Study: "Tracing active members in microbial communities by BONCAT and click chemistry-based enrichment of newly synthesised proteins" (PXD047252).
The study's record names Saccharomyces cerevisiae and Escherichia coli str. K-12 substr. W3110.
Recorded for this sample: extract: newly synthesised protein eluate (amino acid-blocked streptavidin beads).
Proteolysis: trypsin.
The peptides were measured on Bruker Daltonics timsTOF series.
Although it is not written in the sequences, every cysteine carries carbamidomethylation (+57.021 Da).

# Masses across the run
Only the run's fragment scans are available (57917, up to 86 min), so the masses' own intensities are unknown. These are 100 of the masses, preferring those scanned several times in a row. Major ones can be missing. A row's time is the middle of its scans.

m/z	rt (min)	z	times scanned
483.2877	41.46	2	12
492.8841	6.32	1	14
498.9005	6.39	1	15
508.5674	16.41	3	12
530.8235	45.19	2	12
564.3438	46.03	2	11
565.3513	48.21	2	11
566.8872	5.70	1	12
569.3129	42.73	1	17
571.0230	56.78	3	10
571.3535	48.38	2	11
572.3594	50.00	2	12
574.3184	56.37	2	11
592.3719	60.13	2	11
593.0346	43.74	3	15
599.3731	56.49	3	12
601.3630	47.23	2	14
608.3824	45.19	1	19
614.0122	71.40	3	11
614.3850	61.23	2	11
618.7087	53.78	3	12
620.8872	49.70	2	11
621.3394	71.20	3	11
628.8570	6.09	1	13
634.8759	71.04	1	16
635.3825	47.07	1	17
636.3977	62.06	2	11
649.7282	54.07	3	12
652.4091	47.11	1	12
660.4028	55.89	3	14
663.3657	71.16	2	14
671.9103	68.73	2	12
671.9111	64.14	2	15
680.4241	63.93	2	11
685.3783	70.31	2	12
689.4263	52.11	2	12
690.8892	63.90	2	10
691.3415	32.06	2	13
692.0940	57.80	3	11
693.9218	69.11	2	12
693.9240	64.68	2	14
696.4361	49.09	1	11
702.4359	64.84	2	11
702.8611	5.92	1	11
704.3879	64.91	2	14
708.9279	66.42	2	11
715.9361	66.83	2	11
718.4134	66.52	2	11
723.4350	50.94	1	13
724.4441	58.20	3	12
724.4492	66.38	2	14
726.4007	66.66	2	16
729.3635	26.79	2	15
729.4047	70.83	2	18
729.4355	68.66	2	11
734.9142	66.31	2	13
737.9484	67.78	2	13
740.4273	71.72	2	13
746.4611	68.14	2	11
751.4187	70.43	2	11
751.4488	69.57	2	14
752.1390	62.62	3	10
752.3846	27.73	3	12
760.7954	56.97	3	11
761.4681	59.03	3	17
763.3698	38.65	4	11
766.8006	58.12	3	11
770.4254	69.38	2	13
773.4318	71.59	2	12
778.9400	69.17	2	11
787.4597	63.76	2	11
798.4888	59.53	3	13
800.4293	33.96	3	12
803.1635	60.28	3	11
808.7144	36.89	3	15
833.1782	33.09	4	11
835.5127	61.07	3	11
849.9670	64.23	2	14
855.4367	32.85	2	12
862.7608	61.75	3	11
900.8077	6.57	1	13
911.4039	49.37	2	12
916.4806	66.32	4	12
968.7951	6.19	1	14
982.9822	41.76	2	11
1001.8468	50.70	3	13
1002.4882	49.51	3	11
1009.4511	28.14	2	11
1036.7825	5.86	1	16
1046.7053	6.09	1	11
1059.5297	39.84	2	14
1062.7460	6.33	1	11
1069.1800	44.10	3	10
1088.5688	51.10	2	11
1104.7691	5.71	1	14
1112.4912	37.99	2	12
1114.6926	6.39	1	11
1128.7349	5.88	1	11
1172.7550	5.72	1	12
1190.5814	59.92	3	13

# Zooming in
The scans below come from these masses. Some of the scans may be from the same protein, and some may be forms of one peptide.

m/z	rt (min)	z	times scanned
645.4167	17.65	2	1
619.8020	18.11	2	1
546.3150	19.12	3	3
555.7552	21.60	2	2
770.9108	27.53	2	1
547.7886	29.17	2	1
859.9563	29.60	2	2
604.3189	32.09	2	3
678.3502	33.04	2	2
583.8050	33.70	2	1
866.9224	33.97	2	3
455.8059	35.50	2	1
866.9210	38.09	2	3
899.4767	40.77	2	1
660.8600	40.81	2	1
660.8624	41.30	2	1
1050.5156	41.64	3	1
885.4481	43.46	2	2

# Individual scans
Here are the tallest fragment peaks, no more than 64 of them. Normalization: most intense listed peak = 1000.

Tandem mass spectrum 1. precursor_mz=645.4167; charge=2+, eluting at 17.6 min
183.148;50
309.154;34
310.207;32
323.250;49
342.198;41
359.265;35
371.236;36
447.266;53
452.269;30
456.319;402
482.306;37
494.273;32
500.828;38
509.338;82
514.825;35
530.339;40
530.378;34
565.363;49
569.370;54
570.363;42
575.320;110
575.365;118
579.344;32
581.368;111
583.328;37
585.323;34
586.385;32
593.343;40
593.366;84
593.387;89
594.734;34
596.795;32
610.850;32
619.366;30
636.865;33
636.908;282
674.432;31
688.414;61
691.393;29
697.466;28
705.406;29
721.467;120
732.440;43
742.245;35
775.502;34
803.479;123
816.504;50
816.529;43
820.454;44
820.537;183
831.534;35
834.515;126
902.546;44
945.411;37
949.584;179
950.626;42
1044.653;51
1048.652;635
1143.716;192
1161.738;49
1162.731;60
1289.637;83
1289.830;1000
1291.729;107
Peptide call: KIVEVKHPLVK
Confidence: 0.99
Source protein: Uracil phosphoribosyltransferase (upp, P0A8F2)
Identified fragments:
b3-H2O 323.25
y3 359.27
y4 456.32
int. EVKH 494.27
b5 569.37
y10(2+) 581.37
y5 593.39
parent-NH3(2+) 636.91
b6 697.47
y6 721.47
b7-H2O 816.50
y7 820.54
b7 834.52
y8 949.58
b9 1044.65
y9 1048.65
b10 1143.72
y10 1161.74
y10 iso1 1162.73
parent 1289.83

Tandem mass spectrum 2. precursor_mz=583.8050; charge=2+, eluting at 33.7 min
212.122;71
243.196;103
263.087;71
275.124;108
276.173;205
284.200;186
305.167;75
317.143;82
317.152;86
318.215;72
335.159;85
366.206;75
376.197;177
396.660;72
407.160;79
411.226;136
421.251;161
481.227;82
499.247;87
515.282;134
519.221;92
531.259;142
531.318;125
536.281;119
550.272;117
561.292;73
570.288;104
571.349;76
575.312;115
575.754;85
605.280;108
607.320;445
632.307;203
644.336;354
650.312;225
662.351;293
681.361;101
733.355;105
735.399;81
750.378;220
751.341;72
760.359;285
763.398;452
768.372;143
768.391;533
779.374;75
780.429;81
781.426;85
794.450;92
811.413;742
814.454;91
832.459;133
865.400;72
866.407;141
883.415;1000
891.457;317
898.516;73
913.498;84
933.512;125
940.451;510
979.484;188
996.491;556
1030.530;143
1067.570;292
Peptide call: GILDSFKATQS
Confidence: 0.99
Source protein: ATP synthase subunit alpha (atpA, P0ABB2)
Identified fragments:
b3 284.20
y3-H2O 317.14
y3 335.16
y6 681.36
y7-H2O 750.38
y7 768.39
b8-H2O 814.45
b8 832.46
y8-H2O 865.40
y8-NH3 866.41
y8 883.42
b9 933.51
y9-NH3 979.48
y9 996.49

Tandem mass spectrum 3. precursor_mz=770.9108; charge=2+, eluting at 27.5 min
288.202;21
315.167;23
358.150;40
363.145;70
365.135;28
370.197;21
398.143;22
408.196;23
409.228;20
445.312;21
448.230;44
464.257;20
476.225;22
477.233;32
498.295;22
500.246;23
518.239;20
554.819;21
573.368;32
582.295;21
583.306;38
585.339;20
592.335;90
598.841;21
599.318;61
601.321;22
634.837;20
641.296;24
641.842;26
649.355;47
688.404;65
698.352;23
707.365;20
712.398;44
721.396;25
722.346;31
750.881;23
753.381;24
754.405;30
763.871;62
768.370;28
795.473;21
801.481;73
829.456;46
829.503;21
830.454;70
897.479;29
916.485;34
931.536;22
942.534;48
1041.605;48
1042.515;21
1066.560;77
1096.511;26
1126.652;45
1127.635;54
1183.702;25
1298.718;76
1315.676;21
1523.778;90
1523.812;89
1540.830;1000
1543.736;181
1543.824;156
Peptide call: GWNGPVEIDQIKGK
Confidence: 0.90
Source protein: Uracil phosphoribosyltransferase (upp, P0A8F2)
Identified fragments:
b3 358.15
b4-NH3 398.14
y4 445.31
y10-H2O(2+) 554.82
y5 573.37
y11(2+) 592.34
y12(2+) 649.36
y6 688.40
y7 801.48
b10 1096.51
y10 1126.65

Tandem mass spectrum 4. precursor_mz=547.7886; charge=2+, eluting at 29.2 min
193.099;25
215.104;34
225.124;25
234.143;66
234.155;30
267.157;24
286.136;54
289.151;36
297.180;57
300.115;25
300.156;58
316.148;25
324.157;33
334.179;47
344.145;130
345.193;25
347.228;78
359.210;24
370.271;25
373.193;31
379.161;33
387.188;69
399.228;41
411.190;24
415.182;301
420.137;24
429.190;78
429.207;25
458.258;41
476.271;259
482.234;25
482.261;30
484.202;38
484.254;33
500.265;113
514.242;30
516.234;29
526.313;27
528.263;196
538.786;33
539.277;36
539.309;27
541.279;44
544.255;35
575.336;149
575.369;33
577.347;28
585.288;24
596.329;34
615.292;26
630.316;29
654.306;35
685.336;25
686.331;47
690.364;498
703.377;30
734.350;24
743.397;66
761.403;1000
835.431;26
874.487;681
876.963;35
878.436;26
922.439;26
Peptide call: GYLADVELSK
Confidence: 0.99
Source protein: ATP synthase subunit alpha (atpA, P0ABB2)
Identified fragments:
a2 193.10
int. DV 215.10
y2 234.14
int. LAD 300.16
b3 334.18
int. DVE 344.15
y3 347.23
int. ADVE 415.18
y4-H2O 458.26
y4 476.27
parent-H2O(2+) 538.79
parent-NH3(2+) 539.28
y5 575.34
y6 690.36
y7-H2O 743.40
y7 761.40
y8 874.49

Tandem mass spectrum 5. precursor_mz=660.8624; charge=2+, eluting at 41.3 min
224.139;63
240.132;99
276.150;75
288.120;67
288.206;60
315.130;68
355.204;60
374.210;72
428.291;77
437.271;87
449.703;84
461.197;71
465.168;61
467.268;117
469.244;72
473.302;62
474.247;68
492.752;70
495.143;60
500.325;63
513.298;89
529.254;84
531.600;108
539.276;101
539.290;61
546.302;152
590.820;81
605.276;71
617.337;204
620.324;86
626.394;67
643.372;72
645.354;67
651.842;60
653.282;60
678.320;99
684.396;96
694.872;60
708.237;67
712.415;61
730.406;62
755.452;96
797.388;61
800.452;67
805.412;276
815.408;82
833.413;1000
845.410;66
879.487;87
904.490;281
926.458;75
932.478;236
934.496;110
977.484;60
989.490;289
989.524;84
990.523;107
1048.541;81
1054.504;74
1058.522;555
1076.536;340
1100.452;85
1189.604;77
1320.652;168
Peptide call: FRELASEVGSLL
Confidence: 0.99
Source protein: Uracil phosphoribosyltransferase (upp, P0A8F2)
Identified fragments:
int. ASE 288.12
b4 546.30
b5 617.34
parent-H2O(2+) 651.84
a7 805.41
b7-H2O 815.41
b7 833.41
b8 932.48
b9 989.49
a10 1048.54
b10-H2O 1058.52
b10 1076.54
b11 1189.60

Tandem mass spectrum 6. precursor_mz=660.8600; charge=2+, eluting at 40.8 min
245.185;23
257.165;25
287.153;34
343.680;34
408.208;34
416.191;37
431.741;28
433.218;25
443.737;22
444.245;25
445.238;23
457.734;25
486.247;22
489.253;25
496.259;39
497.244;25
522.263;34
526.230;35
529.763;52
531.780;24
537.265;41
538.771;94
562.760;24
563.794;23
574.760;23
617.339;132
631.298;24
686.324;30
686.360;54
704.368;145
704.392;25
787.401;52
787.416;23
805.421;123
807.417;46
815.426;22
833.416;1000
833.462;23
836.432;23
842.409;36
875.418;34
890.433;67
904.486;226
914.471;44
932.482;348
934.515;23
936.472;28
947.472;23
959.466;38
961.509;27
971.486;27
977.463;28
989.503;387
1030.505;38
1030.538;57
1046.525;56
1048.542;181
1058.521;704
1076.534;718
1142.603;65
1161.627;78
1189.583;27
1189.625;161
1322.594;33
Same precursor as scan 5 and at about the same time. Shared peaks include that scan's b5, b7, b8, b9, b10 and b11.
Peptide call: FRELASEVGSLL
Confidence: 0.99
Source protein: Uracil phosphoribosyltransferase (upp, P0A8F2)
Identified fragments:
y2 245.19
b2-NH3 287.15
b6-H2O(2+) 343.68
b7-H2O(2+) 408.21
b3-NH3 416.19
b3 433.22
b8-H2O(2+) 457.73
b9-H2O(2+) 486.25
b10-H2O(2+) 529.76
b10(2+) 538.77
b5 617.34
b6-H2O 686.36
b6 704.37
a7 805.42
b7 833.42
a8 904.49
b8-H2O 914.47
b8 932.48
a9 961.51
b9-H2O 971.49
b9 989.50
a10 1048.54
b10-H2O 1058.52
b10 1076.53
a11 1161.63
b11 1189.63

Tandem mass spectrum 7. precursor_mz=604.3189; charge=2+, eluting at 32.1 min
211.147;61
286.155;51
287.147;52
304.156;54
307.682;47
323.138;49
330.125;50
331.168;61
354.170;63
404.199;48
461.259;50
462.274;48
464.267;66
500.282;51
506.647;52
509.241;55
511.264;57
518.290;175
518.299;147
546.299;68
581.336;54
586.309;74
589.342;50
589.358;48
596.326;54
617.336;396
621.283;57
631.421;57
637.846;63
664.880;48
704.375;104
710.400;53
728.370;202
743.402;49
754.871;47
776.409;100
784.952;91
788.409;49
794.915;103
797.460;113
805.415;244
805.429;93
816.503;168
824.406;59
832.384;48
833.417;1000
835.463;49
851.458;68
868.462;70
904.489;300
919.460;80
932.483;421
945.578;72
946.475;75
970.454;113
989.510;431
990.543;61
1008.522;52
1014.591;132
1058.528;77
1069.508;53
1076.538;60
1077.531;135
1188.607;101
Against scan 6, the neutral mass is about 113.08 Da lighter. The peaks in common include scan 6's b5, b6, b7, b8, b9 and b10.
Peptide call: FRELASEVGSL
Confidence: 0.99
Source protein: Uracil phosphoribosyltransferase (upp, P0A8F2)
Identified fragments:
b2-NH3 287.15
b4 546.30
b5 617.34
b6 704.38
b7 833.42
a8 904.49
b8 932.48
b9 989.51
b10-H2O 1058.53
b10 1076.54

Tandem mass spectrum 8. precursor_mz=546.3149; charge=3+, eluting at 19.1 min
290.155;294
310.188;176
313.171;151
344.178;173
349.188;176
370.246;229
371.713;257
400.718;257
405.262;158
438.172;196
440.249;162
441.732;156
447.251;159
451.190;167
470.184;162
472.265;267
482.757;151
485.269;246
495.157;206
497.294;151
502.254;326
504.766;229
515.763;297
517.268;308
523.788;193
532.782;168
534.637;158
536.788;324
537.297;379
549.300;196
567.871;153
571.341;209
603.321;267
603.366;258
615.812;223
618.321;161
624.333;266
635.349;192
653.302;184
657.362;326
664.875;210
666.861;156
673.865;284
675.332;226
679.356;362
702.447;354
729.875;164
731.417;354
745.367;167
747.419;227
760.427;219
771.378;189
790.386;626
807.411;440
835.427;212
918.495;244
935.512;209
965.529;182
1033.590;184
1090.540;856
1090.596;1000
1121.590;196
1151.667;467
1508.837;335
Peptide call: KQLDHGQKVTELLK
Confidence: 0.99
Source protein: ATP synthase subunit alpha (atpA, P0ABB2)
Identified fragments:
b3 370.25
int. DHGQ 438.17
b4 485.27
y5 603.37
b11-NH3(2+) 624.33
b6 679.36
y6 702.45
b7-NH3 790.39
b7 807.41
b8-NH3 918.50
b8 935.51
y13 1508.84

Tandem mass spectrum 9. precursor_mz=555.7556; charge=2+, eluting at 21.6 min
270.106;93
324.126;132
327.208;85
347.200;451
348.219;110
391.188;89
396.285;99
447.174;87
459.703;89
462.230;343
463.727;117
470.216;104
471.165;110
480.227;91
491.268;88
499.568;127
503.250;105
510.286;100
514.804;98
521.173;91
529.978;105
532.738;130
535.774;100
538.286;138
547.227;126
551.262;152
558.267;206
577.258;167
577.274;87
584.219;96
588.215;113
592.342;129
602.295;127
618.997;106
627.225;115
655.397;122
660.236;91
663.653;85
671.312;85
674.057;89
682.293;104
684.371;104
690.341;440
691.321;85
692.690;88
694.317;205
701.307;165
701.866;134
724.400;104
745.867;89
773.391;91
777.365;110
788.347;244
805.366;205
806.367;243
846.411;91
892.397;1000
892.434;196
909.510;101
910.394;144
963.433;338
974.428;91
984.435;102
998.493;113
Peptide call: FASDLDDATR
Confidence: 0.99
Source protein: ATP synthase subunit alpha (atpA, P0ABB2)
Identified fragments:
y3 347.20
y4 462.23
y5 577.26
y6 690.34
y7-NH3 788.35
y7 805.37
y8 892.40
y9 963.43

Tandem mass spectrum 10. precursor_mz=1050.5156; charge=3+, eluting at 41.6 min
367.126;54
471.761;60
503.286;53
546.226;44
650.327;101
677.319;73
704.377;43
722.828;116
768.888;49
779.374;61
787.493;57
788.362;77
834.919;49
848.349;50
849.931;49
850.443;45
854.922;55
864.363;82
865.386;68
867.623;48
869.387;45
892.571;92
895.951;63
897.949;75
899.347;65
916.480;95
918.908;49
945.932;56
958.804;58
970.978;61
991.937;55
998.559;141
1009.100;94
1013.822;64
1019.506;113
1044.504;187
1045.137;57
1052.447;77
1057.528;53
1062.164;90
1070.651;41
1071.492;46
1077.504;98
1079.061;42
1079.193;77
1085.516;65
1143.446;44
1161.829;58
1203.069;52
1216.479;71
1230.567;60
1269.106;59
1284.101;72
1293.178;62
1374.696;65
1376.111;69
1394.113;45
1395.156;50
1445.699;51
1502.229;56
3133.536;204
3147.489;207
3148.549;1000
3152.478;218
Peptide call: TYEATADLETEKVTIEGWNGPVEIDQIK
Confidence: 0.65
Source protein: Uracil phosphoribosyltransferase (upp, P0A8F2), if the peptide is right
Identified fragments:
y4 503.29
y15(2+) 849.93
b8 865.39
b16(2+) 897.95
y9 998.56
b18(2+) 1019.51
parent-H2O(3+) 1044.50
b22(2+) 1203.07
b26(2+) 1445.70
b27(2+) 1502.23

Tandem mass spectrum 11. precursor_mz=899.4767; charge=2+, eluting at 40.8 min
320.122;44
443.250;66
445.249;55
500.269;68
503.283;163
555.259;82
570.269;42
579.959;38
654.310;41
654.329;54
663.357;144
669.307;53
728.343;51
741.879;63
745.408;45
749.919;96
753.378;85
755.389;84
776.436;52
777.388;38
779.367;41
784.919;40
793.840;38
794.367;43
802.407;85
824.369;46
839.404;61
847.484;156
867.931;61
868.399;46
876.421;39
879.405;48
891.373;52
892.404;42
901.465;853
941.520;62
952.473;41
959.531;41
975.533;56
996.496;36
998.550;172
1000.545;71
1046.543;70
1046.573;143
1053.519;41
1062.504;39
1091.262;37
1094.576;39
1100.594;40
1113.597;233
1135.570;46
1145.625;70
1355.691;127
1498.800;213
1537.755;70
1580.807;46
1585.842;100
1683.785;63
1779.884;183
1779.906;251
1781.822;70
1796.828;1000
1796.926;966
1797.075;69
Peptide call: VTIEGWNGPVEIDQIK
Confidence: 0.90
Source protein: Uracil phosphoribosyltransferase (upp, P0A8F2)
Identified fragments:
b4 443.25
b5 500.27
y4 503.28
y6 745.41
b8-H2O 839.40
y8 941.52
y9 998.55
b10 1053.52
y10-H2O 1094.58
y12 1355.69
y14-NH3 1580.81
Probable second peptide in the scan: GGVSPQQVAQAIAFAQAR [z=2] - y4 445.25, y6 663.36, y7 776.44, y9 975.53, y10 1046.57, y14 1498.80, y15 1585.84

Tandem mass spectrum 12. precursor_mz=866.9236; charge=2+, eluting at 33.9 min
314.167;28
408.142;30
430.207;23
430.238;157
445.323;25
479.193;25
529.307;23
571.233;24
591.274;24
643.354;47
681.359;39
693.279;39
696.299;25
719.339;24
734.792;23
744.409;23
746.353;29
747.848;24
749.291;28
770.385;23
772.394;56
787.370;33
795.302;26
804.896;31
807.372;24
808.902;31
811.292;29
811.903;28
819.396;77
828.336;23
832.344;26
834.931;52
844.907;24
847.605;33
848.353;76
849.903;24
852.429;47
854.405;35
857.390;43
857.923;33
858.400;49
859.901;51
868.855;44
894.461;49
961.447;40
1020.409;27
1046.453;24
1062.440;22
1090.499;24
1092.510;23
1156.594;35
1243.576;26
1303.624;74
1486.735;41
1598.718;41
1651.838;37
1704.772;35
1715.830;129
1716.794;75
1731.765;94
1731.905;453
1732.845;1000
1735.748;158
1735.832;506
Peptide call: AGLGMM[+15.9949]DGVLENVPSAR
Confidence: 0.99
Source protein: Uracil phosphoribosyltransferase (upp, P0A8F2)
Identified fragments:
b5 430.21
y4 430.24
y5 529.31
y6 643.35
y14(2+) 746.35
b8 749.29
y7 772.39
b9 848.35
parent-H2O(2+) 857.92
parent-NH3(2+) 858.40
b10 961.45
b11 1090.50
y11 1156.59
b13 1303.62

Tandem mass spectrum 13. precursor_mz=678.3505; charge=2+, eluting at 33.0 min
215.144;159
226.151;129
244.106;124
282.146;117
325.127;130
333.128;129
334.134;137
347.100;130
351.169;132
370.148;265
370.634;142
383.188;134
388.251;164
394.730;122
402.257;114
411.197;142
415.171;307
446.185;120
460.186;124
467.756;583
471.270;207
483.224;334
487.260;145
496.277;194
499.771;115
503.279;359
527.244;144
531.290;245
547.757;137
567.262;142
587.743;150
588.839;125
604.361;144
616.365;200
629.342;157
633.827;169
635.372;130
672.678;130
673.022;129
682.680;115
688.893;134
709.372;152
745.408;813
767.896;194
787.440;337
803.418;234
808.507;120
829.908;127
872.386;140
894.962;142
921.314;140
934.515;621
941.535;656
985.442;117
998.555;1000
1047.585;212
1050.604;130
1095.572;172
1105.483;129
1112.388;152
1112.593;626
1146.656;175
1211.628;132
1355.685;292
Against scan 3, this peptide measures about 185.12 Da lighter. Shifted by that mass, divided by the ion's charge: that scan's y5 to 388.25 (y3 here), y6 to 503.28 (y4 here), y7 to 616.37 (y5 here), y10 to 941.54 (y8 here), y11(2+) to 499.77 (y9(2+) here).
Peptide call: GWNGPVEIDQIK
Confidence: 0.99
Source protein: Uracil phosphoribosyltransferase (upp, P0A8F2)
Identified fragments:
b2 244.11
y3 388.25
b4 415.17
y8(2+) 471.27
y9(2+) 499.77
y4 503.28
y5 616.37
y6 745.41
y8 941.54
y9 998.56
y10-NH3 1095.57
y10 1112.59
parent 1355.69

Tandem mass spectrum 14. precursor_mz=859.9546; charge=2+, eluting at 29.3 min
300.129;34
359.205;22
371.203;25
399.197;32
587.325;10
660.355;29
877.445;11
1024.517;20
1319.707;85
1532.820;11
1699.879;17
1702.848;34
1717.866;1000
Peptide call: no peptide assigned
Several fragments fit a peptide of similar m/z: GQNVPVVFFNKEPSR [z=2] - b3 300.13, y3 359.21, b4 399.20, y8 1024.52, y11 1319.71, y13 1532.82

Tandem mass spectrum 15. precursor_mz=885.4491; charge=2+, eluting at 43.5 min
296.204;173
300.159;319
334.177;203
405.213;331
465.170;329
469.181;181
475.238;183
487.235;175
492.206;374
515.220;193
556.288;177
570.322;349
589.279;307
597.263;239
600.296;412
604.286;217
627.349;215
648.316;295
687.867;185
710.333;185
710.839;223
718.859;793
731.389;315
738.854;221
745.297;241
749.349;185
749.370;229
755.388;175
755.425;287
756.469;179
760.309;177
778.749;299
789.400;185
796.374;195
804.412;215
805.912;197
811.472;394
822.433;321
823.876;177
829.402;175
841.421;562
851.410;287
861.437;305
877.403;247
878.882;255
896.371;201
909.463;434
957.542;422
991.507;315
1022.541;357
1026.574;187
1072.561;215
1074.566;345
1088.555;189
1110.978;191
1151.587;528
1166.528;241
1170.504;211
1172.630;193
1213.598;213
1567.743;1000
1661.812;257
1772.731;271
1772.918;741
Against scan 4, this peptide measures about 675.32 Da heavier. Recurring here: that scan's b3. Shifted by that mass: that scan's y2 to 909.46 (y9 here), y3 to 1022.54 (y10 here), y4 to 1151.59 (y11 here).
Peptide call: GYLADVELSKIGSFEAA
Confidence: 0.80
Source protein: ATP synthase subunit alpha (atpA, P0ABB2), if the peptide is right
Identified fragments:
b3 334.18
b4 405.21
y14(2+) 718.86
y8-H2O 804.41
y8 822.43
b8 861.44
y9 909.46
y10 1022.54
y11 1151.59
b11-NH3 1172.63

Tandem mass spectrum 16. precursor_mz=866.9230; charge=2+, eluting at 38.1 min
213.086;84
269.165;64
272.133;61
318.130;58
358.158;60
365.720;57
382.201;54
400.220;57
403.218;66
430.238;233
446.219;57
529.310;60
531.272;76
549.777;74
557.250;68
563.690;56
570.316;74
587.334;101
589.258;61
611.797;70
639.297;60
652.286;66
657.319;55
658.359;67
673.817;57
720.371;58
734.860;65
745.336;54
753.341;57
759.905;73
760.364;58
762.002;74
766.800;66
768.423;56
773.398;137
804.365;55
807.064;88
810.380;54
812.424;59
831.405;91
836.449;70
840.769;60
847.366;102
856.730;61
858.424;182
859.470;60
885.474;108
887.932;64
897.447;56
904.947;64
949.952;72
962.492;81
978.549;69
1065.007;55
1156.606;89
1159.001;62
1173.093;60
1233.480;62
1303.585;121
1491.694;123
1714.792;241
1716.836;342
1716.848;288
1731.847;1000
Same precursor as scan 12, but 4 min later. The peaks in common include scan 12's y4, y5 and y11.
Peptide call: AGLGMM[+15.9949]DGVLENVPSAR
Confidence: 0.75
Not ruled out: AGLGM[+15.9949]MDGVLENVPSAR (0.15)
Source protein: Uracil phosphoribosyltransferase (upp, P0A8F2)
Identified fragments for the first candidate:
y4 430.24
y5 529.31
y16(2+) 831.41
parent-NH3(2+) 858.42
y8 885.47
b10-CH4SO 897.45
y11 1156.61
b13 1303.59
y14 1491.69

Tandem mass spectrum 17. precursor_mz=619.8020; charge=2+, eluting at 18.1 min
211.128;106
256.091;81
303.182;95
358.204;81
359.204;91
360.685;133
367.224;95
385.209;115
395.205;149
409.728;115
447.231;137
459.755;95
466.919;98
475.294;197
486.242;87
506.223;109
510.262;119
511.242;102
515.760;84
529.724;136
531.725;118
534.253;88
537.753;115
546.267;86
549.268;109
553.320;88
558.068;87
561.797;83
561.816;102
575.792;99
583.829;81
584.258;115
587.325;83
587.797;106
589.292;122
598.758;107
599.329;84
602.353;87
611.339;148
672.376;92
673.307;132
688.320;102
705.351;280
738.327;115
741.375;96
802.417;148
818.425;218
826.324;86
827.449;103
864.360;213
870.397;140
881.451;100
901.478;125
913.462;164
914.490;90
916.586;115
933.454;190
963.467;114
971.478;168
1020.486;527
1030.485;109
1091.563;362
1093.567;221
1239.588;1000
Against scan 9, this peptide measures about 128.09 Da heavier. Moved by the same mass: that scan's y3 to 475.29 (y4 here), y5 to 705.35 (y6 here), y6 to 818.43 (y7 here), y7 to 933.45 (y8 here), y8 to 1020.49 (y9 here).
Peptide call: FASDLDDATRK
Confidence: 0.99
Source protein: ATP synthase subunit alpha (atpA, P0ABB2)
Identified fragments:
y4 475.29
b5 534.25
y10(2+) 546.27
y6-NH3 688.32
y6 705.35
y7 818.43
y8 933.45
y9 1020.49

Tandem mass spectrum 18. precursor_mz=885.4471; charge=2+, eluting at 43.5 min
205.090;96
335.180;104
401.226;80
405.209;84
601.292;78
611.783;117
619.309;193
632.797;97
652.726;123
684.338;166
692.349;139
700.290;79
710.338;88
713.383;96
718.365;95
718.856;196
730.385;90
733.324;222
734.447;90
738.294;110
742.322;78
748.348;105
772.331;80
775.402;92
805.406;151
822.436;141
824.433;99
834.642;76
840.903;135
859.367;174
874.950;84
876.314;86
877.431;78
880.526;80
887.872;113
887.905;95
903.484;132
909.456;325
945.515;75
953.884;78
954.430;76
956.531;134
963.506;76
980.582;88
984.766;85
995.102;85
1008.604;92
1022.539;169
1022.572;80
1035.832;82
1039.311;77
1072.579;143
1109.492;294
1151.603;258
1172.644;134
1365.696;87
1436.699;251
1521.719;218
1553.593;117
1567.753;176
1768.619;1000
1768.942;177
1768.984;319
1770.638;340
Compared with scan 4, the neutral mass is about 675.32 Da heavier. Shifted by that mass: that scan's y2 to 909.46 (y9 here), y3 to 1022.54 (y10 here), y4 to 1151.60 (y11 here), y6 to 1365.70 (y13 here), y7 to 1436.70 (y14 here).
Peptide call: GYLADVELSKIGSFEAA
Confidence: 0.99
Source protein: ATP synthase subunit alpha (atpA, P0ABB2)
Identified fragments:
b4 405.21
b6-H2O 601.29
b6 619.31
y14-NH3(2+) 710.34
y14(2+) 718.86
b7 748.35
y15(2+) 775.40
b15(2+) 805.41
y8 822.44
y9 909.46
y10 1022.54
y11 1151.60
y13 1365.70
y14 1436.70

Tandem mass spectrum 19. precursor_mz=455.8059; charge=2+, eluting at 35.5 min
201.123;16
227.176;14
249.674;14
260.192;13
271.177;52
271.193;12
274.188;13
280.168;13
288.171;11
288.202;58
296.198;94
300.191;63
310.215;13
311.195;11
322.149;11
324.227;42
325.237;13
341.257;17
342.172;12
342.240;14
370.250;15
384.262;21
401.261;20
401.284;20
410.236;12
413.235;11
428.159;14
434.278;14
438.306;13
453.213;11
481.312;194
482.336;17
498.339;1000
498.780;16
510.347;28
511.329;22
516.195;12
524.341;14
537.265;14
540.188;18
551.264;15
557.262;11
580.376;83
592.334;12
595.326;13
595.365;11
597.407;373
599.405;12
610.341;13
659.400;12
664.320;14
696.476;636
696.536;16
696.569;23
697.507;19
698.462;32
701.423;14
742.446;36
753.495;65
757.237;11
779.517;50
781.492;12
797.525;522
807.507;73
Peptide call: ITVVPILR
Confidence: 0.98
Source protein: Uracil phosphoribosyltransferase (upp, P0A8F2)
Identified fragments:
int. TV 201.12
int. IL 227.18
y4(2+) 249.67
y2-NH3 271.18
y2 288.20
b3-H2O 296.20
int. TVV 300.19
int. PIL 324.23
y3-NH3 384.26
y3 401.28
y4-NH3 481.31
y4 498.34
y5-NH3 580.38
y5 597.41
y6 696.48
y7-H2O 779.52
y7 797.53

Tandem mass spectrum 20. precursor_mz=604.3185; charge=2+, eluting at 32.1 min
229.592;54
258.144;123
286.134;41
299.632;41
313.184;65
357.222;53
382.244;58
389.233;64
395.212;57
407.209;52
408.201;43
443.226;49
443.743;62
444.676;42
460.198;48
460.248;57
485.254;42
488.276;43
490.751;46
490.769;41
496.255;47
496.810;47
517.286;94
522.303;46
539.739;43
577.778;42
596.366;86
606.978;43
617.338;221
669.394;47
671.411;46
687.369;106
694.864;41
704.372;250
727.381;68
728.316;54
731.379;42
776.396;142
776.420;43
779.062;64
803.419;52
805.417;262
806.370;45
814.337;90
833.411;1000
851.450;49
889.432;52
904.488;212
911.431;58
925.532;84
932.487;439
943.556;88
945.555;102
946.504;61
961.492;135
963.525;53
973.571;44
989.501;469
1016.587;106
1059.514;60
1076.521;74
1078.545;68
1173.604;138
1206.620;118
The same precursor as scan 7 and at about the same time. Recurring here: that scan's b5, b6, b7, b8, b9 and b10.
Peptide call: FRELASEVGSL
Confidence: 0.99
Source protein: Uracil phosphoribosyltransferase (upp, P0A8F2)
Identified fragments:
y3-H2O 258.14
b7-H2O(2+) 408.20
b5 617.34
b6 704.37
a7 805.42
b7 833.41
a8 904.49
b8 932.49
b9 989.50
b10-NH3 1059.51
b10 1076.52

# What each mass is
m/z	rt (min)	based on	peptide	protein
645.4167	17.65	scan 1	KIVEVKHPLVK	upp
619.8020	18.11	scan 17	FASDLDDATRK	atpA
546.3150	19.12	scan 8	KQLDHGQKVTELLK	atpA
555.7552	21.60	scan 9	FASDLDDATR	atpA
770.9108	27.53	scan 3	GWNGPVEIDQIKGK	upp
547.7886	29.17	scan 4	GYLADVELSK	atpA
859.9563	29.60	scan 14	unknown	-
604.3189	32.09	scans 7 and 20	FRELASEVGSL	upp
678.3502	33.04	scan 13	GWNGPVEIDQIK	upp
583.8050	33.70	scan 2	GILDSFKATQS	atpA
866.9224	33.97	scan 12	AGLGMM[+15.9949]DGVLENVPSAR	upp
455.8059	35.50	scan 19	ITVVPILR	upp
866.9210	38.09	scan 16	AGLGMM[+15.9949]DGVLENVPSAR (site uncertain)	upp
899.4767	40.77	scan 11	VTIEGWNGPVEIDQIK	upp
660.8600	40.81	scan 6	FRELASEVGSLL	upp
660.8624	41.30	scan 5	FRELASEVGSLL	upp
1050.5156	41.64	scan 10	TYEATADLETEKVTIEGWNGPVEIDQIK (uncertain)	upp, if the peptide is right
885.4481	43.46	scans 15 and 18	GYLADVELSKIGSFEAA	atpA

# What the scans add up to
- Scans 1, 3, 5, 6, 7, 11, 12, 13, 16, 19 and 20: 8 peptides of Uracil phosphoribosyltransferase (upp, P0A8F2). These scans cover residues 2-12, 28-39, 52-69 and 71-95 of its 208 residues. Scan 10 may belong here too.
- Scans 2, 4, 8, 9, 17 and 18: 6 peptides of ATP synthase subunit alpha (atpA, P0ABB2). These scans cover residues 409-432, 454-470 and 502-512 of its 513 residues. Scan 15 may belong here too.